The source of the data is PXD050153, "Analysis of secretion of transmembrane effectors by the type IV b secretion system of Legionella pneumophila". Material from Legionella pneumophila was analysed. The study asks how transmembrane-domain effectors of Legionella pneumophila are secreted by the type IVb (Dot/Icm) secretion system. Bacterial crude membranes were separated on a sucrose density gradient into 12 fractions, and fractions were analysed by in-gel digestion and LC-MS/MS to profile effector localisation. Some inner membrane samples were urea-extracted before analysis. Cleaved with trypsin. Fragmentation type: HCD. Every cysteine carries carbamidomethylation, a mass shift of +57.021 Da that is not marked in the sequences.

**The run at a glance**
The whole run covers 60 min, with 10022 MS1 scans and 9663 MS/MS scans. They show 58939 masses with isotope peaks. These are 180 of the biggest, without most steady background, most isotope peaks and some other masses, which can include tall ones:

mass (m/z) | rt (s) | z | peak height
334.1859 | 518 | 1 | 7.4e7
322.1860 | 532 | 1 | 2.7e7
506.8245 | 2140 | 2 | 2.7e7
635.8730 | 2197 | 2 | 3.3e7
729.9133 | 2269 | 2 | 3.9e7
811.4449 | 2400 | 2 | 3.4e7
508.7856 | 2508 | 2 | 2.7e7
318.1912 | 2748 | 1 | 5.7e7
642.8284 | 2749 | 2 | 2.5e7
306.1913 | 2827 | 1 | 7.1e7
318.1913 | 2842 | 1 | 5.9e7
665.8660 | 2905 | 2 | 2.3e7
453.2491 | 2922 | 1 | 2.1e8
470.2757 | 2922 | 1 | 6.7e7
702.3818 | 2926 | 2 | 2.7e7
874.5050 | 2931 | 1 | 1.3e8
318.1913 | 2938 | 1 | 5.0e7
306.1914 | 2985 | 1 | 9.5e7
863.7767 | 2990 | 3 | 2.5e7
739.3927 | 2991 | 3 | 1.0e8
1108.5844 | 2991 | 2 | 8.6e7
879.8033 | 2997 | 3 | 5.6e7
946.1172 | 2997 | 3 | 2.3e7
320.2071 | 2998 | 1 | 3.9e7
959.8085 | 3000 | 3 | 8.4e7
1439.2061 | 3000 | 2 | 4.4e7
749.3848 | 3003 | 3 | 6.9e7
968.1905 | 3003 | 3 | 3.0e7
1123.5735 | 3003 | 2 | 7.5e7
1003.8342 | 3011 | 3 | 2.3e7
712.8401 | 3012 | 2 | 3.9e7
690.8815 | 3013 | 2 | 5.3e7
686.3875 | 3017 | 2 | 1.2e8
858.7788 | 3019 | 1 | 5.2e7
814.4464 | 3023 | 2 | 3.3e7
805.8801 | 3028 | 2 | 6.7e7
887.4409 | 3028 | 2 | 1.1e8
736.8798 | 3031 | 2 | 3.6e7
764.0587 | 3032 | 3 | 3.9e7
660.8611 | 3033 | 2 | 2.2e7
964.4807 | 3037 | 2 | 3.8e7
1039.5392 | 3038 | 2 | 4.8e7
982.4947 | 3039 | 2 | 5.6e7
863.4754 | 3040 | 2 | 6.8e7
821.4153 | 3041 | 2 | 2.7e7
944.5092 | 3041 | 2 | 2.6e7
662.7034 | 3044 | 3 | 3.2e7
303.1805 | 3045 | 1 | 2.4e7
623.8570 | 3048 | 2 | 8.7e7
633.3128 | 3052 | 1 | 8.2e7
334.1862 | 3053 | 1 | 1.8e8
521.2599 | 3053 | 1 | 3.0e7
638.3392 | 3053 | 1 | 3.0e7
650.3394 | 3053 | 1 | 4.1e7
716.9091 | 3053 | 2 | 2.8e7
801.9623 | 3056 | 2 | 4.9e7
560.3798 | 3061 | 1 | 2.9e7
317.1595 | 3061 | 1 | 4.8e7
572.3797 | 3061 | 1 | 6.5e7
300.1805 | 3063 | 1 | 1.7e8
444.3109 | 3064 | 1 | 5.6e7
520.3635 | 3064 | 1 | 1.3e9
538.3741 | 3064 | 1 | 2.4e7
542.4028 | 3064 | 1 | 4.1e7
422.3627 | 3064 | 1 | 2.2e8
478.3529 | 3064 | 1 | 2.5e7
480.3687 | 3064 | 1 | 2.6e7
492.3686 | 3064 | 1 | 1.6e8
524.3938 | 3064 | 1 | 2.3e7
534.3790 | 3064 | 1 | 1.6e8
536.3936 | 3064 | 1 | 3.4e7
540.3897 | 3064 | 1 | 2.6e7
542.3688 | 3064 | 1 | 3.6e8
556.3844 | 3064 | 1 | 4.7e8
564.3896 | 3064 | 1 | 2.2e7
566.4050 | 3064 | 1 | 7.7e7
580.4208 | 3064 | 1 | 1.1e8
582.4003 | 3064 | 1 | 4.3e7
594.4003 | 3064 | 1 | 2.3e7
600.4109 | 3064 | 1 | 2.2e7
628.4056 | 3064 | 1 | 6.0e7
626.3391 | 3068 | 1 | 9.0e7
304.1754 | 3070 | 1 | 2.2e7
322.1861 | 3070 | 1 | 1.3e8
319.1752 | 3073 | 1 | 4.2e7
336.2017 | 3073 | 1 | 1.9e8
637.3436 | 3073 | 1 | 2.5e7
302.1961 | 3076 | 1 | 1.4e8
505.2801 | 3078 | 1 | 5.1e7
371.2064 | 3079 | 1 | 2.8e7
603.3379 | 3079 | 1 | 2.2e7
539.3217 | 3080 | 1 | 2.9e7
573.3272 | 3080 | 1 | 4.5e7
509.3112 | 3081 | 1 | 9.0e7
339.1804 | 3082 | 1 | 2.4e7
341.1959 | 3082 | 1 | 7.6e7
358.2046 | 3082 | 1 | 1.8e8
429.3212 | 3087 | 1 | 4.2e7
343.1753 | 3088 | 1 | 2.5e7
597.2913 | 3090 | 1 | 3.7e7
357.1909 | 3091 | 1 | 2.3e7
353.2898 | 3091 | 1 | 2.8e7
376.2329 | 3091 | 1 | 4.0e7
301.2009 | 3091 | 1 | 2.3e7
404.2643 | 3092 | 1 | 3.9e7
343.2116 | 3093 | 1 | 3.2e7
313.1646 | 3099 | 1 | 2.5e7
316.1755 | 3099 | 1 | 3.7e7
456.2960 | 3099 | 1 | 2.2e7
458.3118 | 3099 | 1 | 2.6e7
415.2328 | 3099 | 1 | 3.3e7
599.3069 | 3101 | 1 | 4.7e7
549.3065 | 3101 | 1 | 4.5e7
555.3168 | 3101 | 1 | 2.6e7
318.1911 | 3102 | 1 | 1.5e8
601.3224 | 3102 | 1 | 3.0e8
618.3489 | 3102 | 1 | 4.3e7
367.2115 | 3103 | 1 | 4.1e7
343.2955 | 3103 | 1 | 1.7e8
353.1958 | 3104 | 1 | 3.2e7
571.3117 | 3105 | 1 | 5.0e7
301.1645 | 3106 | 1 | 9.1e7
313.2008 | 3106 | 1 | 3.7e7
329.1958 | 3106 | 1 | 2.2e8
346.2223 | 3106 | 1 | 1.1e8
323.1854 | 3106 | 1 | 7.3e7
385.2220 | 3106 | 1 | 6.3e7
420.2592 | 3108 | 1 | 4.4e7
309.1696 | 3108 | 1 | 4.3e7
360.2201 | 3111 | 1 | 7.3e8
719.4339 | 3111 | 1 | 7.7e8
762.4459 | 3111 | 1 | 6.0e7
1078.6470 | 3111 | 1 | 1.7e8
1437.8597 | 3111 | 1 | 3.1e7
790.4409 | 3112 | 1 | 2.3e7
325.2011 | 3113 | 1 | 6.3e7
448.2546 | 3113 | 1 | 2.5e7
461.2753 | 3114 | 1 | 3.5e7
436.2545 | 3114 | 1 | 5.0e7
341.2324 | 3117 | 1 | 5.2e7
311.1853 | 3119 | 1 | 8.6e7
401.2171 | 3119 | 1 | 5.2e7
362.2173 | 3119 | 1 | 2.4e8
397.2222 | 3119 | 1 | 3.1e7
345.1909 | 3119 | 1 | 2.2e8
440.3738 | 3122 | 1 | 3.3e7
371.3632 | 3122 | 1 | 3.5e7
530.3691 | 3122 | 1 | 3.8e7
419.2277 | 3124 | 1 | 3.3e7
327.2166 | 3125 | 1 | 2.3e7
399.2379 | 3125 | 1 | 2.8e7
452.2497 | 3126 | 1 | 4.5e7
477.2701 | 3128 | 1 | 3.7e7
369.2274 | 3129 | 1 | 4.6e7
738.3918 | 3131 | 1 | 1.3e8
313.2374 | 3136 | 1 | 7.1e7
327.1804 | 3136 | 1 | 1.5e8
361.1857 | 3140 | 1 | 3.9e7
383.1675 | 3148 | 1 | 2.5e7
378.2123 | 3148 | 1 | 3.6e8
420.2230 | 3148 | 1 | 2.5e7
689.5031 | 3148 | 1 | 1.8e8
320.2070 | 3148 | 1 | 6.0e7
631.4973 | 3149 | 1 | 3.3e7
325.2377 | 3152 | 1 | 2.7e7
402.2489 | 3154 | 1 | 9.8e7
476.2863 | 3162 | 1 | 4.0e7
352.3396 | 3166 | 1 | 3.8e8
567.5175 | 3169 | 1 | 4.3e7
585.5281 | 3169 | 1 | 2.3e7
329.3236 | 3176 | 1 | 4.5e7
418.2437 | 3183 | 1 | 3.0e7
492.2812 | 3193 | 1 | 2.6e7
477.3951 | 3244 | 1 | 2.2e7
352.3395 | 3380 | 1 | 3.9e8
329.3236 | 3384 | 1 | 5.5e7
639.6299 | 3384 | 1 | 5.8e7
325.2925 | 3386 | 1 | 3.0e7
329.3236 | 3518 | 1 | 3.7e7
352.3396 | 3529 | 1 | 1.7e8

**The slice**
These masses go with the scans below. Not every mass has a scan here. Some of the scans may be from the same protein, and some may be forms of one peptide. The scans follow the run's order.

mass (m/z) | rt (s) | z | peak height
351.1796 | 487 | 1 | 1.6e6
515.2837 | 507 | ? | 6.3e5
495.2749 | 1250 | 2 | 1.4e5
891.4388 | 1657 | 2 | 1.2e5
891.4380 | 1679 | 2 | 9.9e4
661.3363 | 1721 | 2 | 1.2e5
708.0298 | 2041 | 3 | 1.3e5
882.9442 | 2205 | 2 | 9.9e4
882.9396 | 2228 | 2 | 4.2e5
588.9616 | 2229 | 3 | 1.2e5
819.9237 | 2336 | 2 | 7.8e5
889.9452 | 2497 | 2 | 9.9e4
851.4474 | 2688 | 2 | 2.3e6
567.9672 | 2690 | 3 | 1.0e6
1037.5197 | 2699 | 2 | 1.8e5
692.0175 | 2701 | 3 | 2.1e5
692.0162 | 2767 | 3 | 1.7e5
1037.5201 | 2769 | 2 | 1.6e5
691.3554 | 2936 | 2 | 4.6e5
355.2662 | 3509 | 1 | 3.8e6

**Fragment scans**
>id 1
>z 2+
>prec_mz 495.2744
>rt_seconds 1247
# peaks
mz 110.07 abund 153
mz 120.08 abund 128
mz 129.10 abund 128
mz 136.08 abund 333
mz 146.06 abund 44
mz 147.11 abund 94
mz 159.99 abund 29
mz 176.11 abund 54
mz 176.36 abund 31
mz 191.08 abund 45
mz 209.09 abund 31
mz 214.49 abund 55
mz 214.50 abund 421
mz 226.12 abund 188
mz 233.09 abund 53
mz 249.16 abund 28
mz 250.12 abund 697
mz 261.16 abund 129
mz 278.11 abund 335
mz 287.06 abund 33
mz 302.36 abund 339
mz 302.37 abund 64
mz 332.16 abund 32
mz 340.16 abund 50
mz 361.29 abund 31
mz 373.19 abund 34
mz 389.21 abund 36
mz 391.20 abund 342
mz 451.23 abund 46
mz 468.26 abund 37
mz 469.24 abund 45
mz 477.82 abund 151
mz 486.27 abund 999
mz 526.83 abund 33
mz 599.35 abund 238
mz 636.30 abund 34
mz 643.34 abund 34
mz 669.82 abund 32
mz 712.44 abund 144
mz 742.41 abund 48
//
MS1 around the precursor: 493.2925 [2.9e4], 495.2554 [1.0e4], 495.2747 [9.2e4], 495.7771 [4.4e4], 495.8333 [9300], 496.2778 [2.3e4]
Assigned peaks: 147.11: y1 +K, 261.16: y2 +N, 389.21: y3 +Q, 486.27: y4 +P, 599.35: y5 +I, 712.44: y6 +L, 278.11: b2 +NY, 391.20: b3 +L, 129.10: y1-H2O, 468.26: y4-H2O, 469.24: y4-NH3, 373.19: b3-H2O, 250.12: a2, 226.12: int PQ, 340.16: int PQN, 136.08: imm(Y)
Top candidate: NYLIPQNK
Reliability: secure
Source protein: Large ribosomal subunit protein bL9 (rplI, Q5ZV51)

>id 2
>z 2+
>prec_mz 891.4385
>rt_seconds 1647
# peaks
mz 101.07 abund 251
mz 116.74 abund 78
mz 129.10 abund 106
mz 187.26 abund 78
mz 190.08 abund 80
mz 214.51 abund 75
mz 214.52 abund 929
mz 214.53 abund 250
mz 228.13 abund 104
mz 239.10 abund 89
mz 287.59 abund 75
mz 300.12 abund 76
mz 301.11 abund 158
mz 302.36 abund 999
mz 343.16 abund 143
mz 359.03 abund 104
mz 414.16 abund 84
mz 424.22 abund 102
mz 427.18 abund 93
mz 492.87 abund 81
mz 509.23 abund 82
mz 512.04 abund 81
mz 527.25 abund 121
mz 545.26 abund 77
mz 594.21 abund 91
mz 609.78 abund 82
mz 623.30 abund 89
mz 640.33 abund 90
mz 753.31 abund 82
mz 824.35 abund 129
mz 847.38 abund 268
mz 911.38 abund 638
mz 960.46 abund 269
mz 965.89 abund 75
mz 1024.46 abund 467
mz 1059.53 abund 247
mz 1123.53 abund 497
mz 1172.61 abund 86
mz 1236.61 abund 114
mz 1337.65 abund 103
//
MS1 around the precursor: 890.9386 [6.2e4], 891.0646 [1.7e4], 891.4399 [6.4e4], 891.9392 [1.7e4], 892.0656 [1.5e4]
Assigned peaks: 753.31: y7, 824.35: y8 +A, 911.38: y9 +S, 1024.46: y10 +I, 1123.53: y11 +V, 1236.61: y12 +I, 1337.65: y13 +T, 228.13: b2 +LN, 343.16: b3 +D, 545.26: b5 +TT, 129.10: y1-H2O, 847.38: y9-CH4SO, 960.46: y10-CH4SO, 1059.53: y11-CH4SO, 1172.61: y12-CH4SO, 427.18: b4-NH3, 527.25: b5-H2O, 640.33: b6-H2O
Top candidate: LNDTTIVISAM[Oxidation]ASDEGK picked at isotope +1
Reliability: secure
Source protein: Large ribosomal subunit protein bL9 (rplI, Q5ZV51)

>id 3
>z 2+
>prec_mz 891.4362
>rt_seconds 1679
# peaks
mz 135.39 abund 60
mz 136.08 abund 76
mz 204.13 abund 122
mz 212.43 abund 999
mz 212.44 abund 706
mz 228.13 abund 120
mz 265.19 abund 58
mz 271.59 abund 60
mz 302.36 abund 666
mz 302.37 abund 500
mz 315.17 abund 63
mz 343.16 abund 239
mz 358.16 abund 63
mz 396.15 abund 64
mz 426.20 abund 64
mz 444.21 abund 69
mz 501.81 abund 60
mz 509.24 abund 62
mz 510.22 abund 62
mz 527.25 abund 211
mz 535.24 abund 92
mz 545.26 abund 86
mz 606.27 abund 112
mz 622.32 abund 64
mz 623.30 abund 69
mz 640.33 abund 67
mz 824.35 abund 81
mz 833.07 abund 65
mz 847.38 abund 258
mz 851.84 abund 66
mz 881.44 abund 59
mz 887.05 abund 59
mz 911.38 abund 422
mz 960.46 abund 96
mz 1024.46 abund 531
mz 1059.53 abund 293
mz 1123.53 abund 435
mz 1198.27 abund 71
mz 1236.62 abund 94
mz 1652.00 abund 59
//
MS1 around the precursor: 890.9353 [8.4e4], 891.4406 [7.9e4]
Assigned peaks: 204.13: y2 +GK, 535.24: y5 +SDE, 606.27: y6 +A, 824.35: y8 +AM[Oxidation], 911.38: y9 +S, 1024.46: y10 +I, 1123.53: y11 +V, 1236.62: y12 +I, 228.13: b2 +LN, 343.16: b3 +D, 444.21: b4 +T, 545.26: b5 +T, 847.38: y9-CH4SO, 960.46: y10-CH4SO, 1059.53: y11-CH4SO, 426.20: b4-H2O, 527.25: b5-H2O, 640.33: b6-H2O, 315.17: a3
Top candidate: LNDTTIVISAM[Oxidation]ASDEGK picked at isotope +1
Reliability: secure
Source protein: Large ribosomal subunit protein bL9 (rplI, Q5ZV51)

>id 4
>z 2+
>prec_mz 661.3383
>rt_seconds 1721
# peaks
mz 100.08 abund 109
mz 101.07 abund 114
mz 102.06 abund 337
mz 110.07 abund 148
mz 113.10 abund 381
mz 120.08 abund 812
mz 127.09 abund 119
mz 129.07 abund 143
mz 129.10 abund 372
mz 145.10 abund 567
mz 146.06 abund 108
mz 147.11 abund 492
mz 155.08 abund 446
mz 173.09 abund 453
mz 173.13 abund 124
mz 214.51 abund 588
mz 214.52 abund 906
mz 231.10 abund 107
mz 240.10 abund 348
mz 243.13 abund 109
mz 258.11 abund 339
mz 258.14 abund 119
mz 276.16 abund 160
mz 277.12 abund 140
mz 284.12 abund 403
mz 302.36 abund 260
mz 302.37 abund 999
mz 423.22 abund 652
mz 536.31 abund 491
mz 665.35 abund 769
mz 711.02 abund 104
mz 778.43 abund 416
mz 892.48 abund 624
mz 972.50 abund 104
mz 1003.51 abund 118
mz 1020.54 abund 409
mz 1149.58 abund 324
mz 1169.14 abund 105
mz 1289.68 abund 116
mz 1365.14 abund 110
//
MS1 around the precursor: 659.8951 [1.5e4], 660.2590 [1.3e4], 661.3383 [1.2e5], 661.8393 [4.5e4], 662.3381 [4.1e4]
Assigned peaks: 147.11: y1 +K, 276.16: y2 +E, 423.22: y3 +F, 536.31: y4 +L, 665.35: y5 +E, 778.43: y6 +I, 892.48: y7 +N, 1020.54: y8 +Q, 1149.58: y9 +E, 173.09: b2 +AT, 129.10: y1-H2O, 258.14: y2-H2O, 1003.51: y8-NH3, 155.08: b2-H2O, 284.12: b3-H2O, 145.10: a2, 231.10: int TE, 240.10: int EQ-H2O, 243.13: int IE, 258.11: int EQ, 277.12: int FE, 101.07: imm(Q), 102.06: imm(E), 120.08: imm(F)
Top candidate: ATEQNIELFEK
Reliability: secure
Source protein: Large ribosomal subunit protein bL9 (rplI, Q5ZV51)

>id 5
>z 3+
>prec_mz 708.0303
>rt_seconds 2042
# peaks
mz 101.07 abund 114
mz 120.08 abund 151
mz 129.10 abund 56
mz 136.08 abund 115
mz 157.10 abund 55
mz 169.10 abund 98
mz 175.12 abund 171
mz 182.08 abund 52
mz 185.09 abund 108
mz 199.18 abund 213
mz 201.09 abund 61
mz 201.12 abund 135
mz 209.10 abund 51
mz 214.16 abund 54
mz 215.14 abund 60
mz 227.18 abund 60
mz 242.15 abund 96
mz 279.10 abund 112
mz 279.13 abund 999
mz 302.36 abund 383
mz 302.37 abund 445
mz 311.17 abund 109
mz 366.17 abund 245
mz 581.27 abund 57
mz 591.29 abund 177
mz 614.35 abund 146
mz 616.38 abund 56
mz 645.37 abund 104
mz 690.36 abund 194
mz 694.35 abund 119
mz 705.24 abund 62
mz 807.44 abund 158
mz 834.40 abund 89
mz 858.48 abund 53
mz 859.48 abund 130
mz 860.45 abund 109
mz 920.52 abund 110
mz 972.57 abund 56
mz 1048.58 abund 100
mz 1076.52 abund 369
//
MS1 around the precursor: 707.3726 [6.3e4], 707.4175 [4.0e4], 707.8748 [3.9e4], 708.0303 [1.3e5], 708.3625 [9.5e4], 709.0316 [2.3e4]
Assigned peaks: 175.12: y1 +R, 616.38: y5, 860.45: y7 +DE, 1076.52: y9 +SE, 227.18: b2 +II, 834.40: b9, 199.18: a2, 101.07: imm(Q)
Top candidate: IITTSGGGM[Oxidation]LVSEDESLIQR
Reliability: probable
Source protein: GDP-perosamine synthase (C3928_04500, A0A2S6F1J1)

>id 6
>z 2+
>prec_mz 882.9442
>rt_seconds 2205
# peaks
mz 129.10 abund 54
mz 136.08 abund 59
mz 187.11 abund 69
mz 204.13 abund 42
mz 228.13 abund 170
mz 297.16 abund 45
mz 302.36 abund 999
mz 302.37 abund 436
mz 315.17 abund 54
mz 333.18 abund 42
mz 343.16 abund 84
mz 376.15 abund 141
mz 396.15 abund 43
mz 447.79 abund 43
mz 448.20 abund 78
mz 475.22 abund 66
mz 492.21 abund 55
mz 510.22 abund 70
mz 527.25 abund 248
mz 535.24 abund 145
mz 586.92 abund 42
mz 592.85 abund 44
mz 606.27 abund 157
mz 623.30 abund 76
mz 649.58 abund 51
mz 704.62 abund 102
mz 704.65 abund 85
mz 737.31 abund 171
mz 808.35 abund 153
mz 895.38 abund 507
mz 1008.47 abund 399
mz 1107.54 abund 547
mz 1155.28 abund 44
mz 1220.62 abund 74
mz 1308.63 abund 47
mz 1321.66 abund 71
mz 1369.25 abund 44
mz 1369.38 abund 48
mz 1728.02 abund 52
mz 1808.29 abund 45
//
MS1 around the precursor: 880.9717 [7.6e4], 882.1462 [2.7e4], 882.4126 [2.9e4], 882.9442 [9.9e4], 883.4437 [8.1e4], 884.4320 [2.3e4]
Assigned peaks: 204.13: y2 +GK, 333.18: y3 +E, 448.20: y4 +D, 535.24: y5 +S, 606.27: y6 +A, 737.31: y7 +M, 808.35: y8 +A, 895.38: y9 +S, 1008.47: y10 +I, 1107.54: y11 +V, 1220.62: y12 +I, 1321.66: y13 +T, 228.13: b2 +LN, 343.16: b3 +D, 129.10: y1-H2O, 187.11: y2-NH3, 527.25: b5-H2O, 315.17: a3
Top candidate: LNDTTIVISAMASDEGK
Reliability: probable
Source protein: Large ribosomal subunit protein bL9 (rplI, Q5ZV51)

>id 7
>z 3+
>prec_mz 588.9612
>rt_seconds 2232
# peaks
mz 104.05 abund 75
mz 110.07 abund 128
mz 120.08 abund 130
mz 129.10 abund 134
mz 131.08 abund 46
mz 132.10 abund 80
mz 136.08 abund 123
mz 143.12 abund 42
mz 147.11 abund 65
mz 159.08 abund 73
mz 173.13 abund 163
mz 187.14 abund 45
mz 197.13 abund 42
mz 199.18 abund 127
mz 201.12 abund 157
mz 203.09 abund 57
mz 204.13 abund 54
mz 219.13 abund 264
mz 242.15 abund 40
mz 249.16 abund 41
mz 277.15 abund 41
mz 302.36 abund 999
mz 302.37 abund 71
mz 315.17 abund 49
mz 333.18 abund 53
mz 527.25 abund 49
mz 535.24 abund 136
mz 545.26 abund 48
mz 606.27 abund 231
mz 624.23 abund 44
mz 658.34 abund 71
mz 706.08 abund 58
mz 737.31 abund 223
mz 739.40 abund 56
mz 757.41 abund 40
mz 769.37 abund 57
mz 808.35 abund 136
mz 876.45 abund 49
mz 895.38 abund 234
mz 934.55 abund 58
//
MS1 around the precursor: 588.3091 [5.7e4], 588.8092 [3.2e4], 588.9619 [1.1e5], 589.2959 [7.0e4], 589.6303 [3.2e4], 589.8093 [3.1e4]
The same neutral mass as scan 6, in a different charge state and at about the same time. Shared peaks include that scan's y2, y3, y5, y6, y7, y8 and y9.
Assigned peaks: 147.11: y1 +K, 204.13: y2 +G, 333.18: y3 +E, 535.24: y5 +SD, 606.27: y6 +A, 737.31: y7 +M, 808.35: y8 +A, 895.38: y9 +S, 545.26: b5, 658.34: b6 +I, 757.41: b7 +V, 129.10: y1-H2O, 527.25: b5-H2O, 739.40: b7-H2O, 315.17: a3, 104.05: imm(M)
Top candidate: LNDTTIVISAMASDEGK
Reliability: secure
Source protein: Large ribosomal subunit protein bL9 (rplI, Q5ZV51)

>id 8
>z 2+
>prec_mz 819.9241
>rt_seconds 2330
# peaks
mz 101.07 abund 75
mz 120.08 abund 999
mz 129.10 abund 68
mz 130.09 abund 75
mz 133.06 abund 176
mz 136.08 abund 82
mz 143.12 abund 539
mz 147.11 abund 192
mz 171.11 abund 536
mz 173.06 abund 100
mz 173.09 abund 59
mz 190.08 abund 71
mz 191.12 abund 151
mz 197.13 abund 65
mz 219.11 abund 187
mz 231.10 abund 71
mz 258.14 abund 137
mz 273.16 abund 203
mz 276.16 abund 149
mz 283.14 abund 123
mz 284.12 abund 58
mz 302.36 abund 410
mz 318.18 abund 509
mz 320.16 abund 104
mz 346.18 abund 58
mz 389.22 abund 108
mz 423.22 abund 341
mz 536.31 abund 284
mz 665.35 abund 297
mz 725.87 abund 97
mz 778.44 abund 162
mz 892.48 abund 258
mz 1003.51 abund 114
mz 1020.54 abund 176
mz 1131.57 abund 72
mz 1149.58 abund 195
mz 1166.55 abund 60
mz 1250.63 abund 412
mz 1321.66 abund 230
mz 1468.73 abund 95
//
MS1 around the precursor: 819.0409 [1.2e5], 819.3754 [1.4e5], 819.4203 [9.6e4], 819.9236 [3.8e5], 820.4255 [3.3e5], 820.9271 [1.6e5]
Compared with scan 4, the neutral mass is about 317.17 Da heavier. Shared peaks include scan 4's y2, y3, y4, y5, y6, y7, y8 and y9.
Assigned peaks: 147.11: y1 +K, 276.16: y2 +E, 423.22: y3 +F, 536.31: y4 +L, 665.35: y5 +E, 778.44: y6 +I, 892.48: y7 +N, 1020.54: y8 +Q, 1149.58: y9 +E, 1250.63: y10 +T, 1321.66: y11 +A, 1468.73: y12 +F, 171.11: b2 +AV, 318.18: b3 +F, 389.22: b4 +A, 129.10: y1-H2O, 130.09: y1-NH3, 258.14: y2-H2O, 1003.51: y8-NH3, 1131.57: y9-H2O, 725.87: y12-H2O++, 143.12: a2, 173.09: int AT, 191.12: int FA-CO, 219.11: int FA, 231.10: int TE, 320.16: int FAT, 101.07: imm(Q), 120.08: imm(F)
Top candidate: AVFATEQNIELFEK
Reliability: secure
Source protein: Large ribosomal subunit protein bL9 (rplI, Q5ZV51)

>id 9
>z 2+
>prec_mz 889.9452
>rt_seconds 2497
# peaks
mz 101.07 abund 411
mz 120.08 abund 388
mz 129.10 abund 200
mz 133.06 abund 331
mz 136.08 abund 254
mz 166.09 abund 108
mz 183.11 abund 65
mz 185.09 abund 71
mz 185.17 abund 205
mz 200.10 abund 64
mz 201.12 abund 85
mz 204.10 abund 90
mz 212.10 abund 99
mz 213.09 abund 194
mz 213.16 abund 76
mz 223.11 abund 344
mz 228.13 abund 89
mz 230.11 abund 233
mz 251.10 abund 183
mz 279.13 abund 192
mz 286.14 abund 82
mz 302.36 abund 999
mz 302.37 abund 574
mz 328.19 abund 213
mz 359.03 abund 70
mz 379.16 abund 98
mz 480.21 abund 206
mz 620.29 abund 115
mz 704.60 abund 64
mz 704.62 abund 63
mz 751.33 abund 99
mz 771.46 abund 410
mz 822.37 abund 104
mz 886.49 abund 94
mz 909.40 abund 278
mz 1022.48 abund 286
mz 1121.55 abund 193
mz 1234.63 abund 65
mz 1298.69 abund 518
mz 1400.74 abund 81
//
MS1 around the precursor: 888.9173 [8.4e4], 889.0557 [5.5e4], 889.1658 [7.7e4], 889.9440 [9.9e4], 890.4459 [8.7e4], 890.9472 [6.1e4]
Assigned peaks: none made
Top candidate: unidentified

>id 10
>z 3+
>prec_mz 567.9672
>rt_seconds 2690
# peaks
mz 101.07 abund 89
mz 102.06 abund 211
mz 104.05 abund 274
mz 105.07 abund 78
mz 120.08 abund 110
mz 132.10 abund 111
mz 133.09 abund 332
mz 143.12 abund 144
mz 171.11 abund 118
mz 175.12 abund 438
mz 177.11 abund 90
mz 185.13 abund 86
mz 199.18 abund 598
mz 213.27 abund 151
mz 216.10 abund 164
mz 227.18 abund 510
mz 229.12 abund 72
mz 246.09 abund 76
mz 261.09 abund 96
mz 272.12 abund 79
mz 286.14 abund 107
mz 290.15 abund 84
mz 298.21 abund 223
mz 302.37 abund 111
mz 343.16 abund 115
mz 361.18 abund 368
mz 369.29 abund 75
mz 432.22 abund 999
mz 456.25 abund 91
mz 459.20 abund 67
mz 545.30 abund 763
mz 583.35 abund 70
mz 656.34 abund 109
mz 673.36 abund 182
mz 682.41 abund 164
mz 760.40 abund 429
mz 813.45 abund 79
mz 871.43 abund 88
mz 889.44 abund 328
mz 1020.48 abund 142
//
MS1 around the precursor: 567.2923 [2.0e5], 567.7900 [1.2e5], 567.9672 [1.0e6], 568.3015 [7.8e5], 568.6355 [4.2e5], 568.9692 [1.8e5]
Assigned peaks: 175.12: y1 +R, 290.15: y2 +D, 361.18: y3 +A, 432.22: y4 +A, 545.30: y5 +L, 673.36: y6 +Q, 760.40: y7 +S, 889.44: y8 +E, 1020.48: y9 +M, 227.18: b2 +LL, 298.21: b3 +A, 682.41: b7, 813.45: b8 +M, 656.34: y6-NH3, 871.43: y8-H2O, 199.18: a2, 143.12: int AV-CO, 171.11: int AV, 185.13: int LA, 216.10: int SQ, 229.12: int DL, 261.09: int ME, 272.12: int VGD, 286.14: int GDL, 343.16: int AVGD, 101.07: imm(Q), 102.06: imm(E), 104.05: imm(M)
Top candidate: LLAVGDLMESQLAADR
Reliability: secure
Source protein: NADH-quinone oxidoreductase subunit I (nuoI, Q5ZRU6)

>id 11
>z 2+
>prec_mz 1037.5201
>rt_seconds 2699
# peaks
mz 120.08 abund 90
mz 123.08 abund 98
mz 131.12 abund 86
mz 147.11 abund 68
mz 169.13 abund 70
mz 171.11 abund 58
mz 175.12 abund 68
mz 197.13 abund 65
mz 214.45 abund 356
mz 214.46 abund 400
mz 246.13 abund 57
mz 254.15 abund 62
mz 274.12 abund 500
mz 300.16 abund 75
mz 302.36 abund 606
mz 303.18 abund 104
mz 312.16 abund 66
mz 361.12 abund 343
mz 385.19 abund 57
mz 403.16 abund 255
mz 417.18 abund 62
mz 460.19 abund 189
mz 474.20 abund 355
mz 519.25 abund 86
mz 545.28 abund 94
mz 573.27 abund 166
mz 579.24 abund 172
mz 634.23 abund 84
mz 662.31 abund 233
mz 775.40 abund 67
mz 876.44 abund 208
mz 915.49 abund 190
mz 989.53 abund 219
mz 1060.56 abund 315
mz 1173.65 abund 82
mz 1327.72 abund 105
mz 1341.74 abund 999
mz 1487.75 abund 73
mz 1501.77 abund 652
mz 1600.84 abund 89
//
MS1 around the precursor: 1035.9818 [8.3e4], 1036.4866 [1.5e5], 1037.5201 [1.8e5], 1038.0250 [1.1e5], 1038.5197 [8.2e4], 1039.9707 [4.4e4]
Assigned peaks: 175.12: y1 +R, 303.18: y2 +Q, 519.25: y4 +SE, 662.31: y5 +E[Methyl], 775.40: y6 +I, 876.44: y7 +T, 989.53: y8 +I, 1060.56: y9 +A, 1173.65: y10 +L, 1341.74: y12 +PA, 1501.77: y13 +C, 1600.84: y14 +V, 274.12: b2 +LC, 403.16: b3 +E, 474.20: b4 +A, 573.27: b5 +V, 246.13: a2, 545.28: a5, 171.11: int AV, 300.16: int EAV, 361.12: int CEA, 460.19: int CEAV
Top candidate: LCEAVCPALAITIE[Methyl]SEQR
Reliability: probable
Source protein: NADH-quinone oxidoreductase subunit I (nuoI, Q5ZRU6)

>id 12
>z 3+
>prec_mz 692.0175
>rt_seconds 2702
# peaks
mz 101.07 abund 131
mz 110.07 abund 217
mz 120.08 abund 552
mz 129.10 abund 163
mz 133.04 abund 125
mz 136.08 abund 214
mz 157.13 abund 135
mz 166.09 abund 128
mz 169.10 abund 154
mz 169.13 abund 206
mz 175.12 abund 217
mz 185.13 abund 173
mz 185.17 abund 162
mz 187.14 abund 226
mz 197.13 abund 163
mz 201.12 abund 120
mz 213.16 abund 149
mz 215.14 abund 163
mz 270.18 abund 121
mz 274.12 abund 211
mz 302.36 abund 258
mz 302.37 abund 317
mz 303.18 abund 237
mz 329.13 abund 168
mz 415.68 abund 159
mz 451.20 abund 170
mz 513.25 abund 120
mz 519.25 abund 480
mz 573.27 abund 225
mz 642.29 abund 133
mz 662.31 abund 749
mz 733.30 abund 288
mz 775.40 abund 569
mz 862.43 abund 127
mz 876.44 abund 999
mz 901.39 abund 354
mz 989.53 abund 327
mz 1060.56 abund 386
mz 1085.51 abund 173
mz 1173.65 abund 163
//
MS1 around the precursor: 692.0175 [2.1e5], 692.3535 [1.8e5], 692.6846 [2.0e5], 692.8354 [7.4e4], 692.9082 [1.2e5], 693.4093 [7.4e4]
Same neutral mass as scan 11, in a different charge state and at about the same time. The peaks in common include scan 11's y2, y4, y5, y6, y7, y8, y9 and y10.
Assigned peaks: 175.12: y1 +R, 303.18: y2 +Q, 519.25: y4 +SE, 662.31: y5 +E[Methyl], 775.40: y6 +I, 876.44: y7 +T, 989.53: y8 +I, 1060.56: y9 +A, 1173.65: y10 +L, 274.12: b2 +LC, 573.27: b5 +EAV, 733.30: b6 +C, 901.39: b8 +PA, 1085.51: b10 +LA, 157.13: int AL-CO, 169.10: int PA, 185.13: int AL, 187.14: int IT-CO, 197.13: int IT-H2O, 215.14: int IT, 329.13: int CPA, 101.07: imm(Q), 133.04: imm(C(cam))
Top candidate: LCEAVCPALAITIE[Methyl]SEQR
Reliability: probable
Source protein: NADH-quinone oxidoreductase subunit I (nuoI, Q5ZRU6)

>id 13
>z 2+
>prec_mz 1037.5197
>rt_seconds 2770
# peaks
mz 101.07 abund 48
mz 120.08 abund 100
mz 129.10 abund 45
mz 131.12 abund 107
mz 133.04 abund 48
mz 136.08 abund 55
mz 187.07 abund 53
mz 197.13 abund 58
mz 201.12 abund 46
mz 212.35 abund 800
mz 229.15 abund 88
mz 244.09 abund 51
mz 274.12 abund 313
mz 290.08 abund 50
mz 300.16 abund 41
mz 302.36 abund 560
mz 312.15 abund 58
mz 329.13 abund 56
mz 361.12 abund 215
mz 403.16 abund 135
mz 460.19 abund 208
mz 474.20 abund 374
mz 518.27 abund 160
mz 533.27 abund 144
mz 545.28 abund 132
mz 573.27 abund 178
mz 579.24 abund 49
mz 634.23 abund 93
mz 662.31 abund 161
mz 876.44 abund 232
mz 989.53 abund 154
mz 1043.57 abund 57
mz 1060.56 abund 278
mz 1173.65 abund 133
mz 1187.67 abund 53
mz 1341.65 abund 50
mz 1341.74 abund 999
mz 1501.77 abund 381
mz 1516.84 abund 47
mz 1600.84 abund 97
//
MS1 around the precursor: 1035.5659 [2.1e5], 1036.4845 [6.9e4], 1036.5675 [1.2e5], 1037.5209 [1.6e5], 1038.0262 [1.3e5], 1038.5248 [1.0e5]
The same precursor as scan 11. A modification may sit on another residue here, which would move the fragments between the two sites. Shared peaks include that scan's y5, y7, y8, y9, y10, y12, y13 and y14.
Assigned peaks: 533.27: y4, 662.31: y5 +E, 876.44: y7 +TI, 989.53: y8 +I, 1060.56: y9 +A, 1173.65: y10 +L, 1341.74: y12 +PA, 1501.77: y13 +C, 1600.84: y14 +V, 274.12: b2 +LC, 403.16: b3 +E, 474.20: b4 +A, 573.27: b5 +V, 545.28: a5, 290.08: int CE, 300.16: int EAV, 329.13: int CPA, 361.12: int CEA, 460.19: int CEAV, 101.07: imm(Q), 133.04: imm(C(cam))
Top candidate: LCEAVCPALAITIESE[Methyl]QR
Reliability: probable
Source protein: NADH-quinone oxidoreductase subunit I (nuoI, Q5ZRU6)

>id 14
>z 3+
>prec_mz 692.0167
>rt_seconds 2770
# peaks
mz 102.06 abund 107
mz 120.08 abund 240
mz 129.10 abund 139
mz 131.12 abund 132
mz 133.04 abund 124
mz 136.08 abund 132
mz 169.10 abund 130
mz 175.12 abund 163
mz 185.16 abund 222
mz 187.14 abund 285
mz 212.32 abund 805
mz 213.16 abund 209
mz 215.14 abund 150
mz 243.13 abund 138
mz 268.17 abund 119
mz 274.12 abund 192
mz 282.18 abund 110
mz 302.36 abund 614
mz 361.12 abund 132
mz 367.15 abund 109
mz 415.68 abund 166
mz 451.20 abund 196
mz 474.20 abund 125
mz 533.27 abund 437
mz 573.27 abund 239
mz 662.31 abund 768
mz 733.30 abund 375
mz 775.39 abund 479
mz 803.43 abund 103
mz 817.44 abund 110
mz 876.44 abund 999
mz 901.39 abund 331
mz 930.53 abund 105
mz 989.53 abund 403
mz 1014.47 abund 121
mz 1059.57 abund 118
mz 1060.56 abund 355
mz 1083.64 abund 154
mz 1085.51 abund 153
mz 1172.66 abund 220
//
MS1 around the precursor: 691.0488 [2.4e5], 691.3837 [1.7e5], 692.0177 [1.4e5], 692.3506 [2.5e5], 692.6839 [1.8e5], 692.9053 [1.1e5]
The same precursor as scan 12. A modification may sit on another residue here, which would move the fragments between the two sites. Shared peaks include scan 12's b8, b10, y1, y5, y6, y7, y8 and y9.
Assigned peaks: 175.12: y1 +R, 533.27: y4 +SE[Methyl]Q, 662.31: y5 +E, 775.39: y6 +I, 876.44: y7 +T, 989.53: y8 +I, 1060.56: y9 +A, 274.12: b2 +LC, 474.20: b4 +EA, 573.27: b5 +V, 733.30: b6 +C, 901.39: b8 +PA, 1014.47: b9 +L, 1085.51: b10 +A, 169.10: int PA, 187.14: int IT-CO, 215.14: int IT, 243.13: int IE, 282.18: int PAL, 361.12: int CEA, 102.06: imm(E), 133.04: imm(C(cam))
Top candidate: LCEAVCPALAITIESE[Methyl]QR
Reliability: probable
Source protein: NADH-quinone oxidoreductase subunit I (nuoI, Q5ZRU6)

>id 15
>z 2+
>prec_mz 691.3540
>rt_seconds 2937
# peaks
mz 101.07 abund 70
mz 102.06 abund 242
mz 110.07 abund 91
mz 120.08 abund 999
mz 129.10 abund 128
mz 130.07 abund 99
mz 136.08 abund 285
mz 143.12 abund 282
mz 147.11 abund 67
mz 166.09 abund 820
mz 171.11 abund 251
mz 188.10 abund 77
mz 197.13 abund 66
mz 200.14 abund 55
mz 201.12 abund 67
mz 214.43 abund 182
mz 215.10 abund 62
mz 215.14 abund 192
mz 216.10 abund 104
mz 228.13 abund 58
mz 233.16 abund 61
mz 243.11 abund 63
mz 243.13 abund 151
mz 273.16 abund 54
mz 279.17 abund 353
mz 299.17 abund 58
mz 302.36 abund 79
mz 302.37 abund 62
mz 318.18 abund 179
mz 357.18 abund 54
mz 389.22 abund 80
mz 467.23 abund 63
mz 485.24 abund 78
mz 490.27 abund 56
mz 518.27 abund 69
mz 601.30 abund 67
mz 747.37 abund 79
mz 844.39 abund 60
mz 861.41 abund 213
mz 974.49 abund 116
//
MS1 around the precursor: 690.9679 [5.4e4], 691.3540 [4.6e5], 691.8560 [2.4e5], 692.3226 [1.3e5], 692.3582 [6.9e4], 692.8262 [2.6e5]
Compared with scan 8, the neutral mass is about 257.14 Da lighter. Shared peaks include scan 8's b2, b3 and b4. Moved by the same mass: that scan's y3 to 166.09 (y1 here), y4 to 279.17 (y2 here).
Assigned peaks: 166.09: y1 +F, 279.17: y2 +L, 171.11: b2 +AV, 318.18: b3 +F, 389.22: b4 +A, 490.27: b5 +T, 747.37: b7 +EQ, 861.41: b8 +N, 974.49: b9 +I, 601.30: b6-H2O, 844.39: b8-NH3, 143.12: a2, 200.14: int NI-CO, 215.14: int IE-CO, 228.13: int NI, 243.11: int QN, 243.13: int IE, 357.18: int NIE, 485.24: int EQNI, 101.07: imm(Q), 102.06: imm(E), 120.08: imm(F)
Top candidate: AVFATEQNIELF
Reliability: secure
Source protein: Large ribosomal subunit protein bL9 (rplI, Q5ZV51)

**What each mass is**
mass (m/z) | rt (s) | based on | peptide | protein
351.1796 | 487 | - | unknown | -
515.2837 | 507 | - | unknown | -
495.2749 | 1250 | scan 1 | NYLIPQNK | rplI
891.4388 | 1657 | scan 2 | LNDTTIVISAM[Oxidation]ASDEGK picked at isotope +1 | rplI
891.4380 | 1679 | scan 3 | LNDTTIVISAM[Oxidation]ASDEGK picked at isotope +1 | rplI
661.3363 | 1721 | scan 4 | ATEQNIELFEK | rplI
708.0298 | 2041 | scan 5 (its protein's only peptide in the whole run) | IITTSGGGM[Oxidation]LVSEDESLIQR | GDP-perosamine synthase (A0A2S6F1J1) (rests on one peptide)
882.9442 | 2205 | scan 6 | LNDTTIVISAMASDEGK | rplI
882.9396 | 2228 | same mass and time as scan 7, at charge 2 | LNDTTIVISAMASDEGK | rplI
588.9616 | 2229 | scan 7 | LNDTTIVISAMASDEGK | rplI
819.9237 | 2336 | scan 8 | AVFATEQNIELFEK | rplI
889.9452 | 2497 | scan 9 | unknown | -
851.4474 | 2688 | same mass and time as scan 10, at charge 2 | LLAVGDLMESQLAADR | nuoI
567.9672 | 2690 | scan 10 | LLAVGDLMESQLAADR | nuoI
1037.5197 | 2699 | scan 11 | LCEAVCPALAITIE[Methyl]SEQR | nuoI
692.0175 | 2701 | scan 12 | LCEAVCPALAITIE[Methyl]SEQR | nuoI
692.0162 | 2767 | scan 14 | LCEAVCPALAITIESE[Methyl]QR | nuoI
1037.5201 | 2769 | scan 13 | LCEAVCPALAITIESE[Methyl]QR | nuoI
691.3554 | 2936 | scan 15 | AVFATEQNIELF | rplI
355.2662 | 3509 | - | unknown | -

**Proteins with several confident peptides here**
- Scans 1, 2, 3, 4, 6, 7, 8 and 15: 5 peptides of Large ribosomal subunit protein bL9 (rplI, Q5ZV51). These scans cover residues 28-49 and 72-88 of its 149 residues.
- Scans 10, 11, 12, 13 and 14: 2 peptides of NADH-quinone oxidoreductase subunit I (nuoI, Q5ZRU6). These scans cover residues 72-89 and 144-159 of its 166 residues.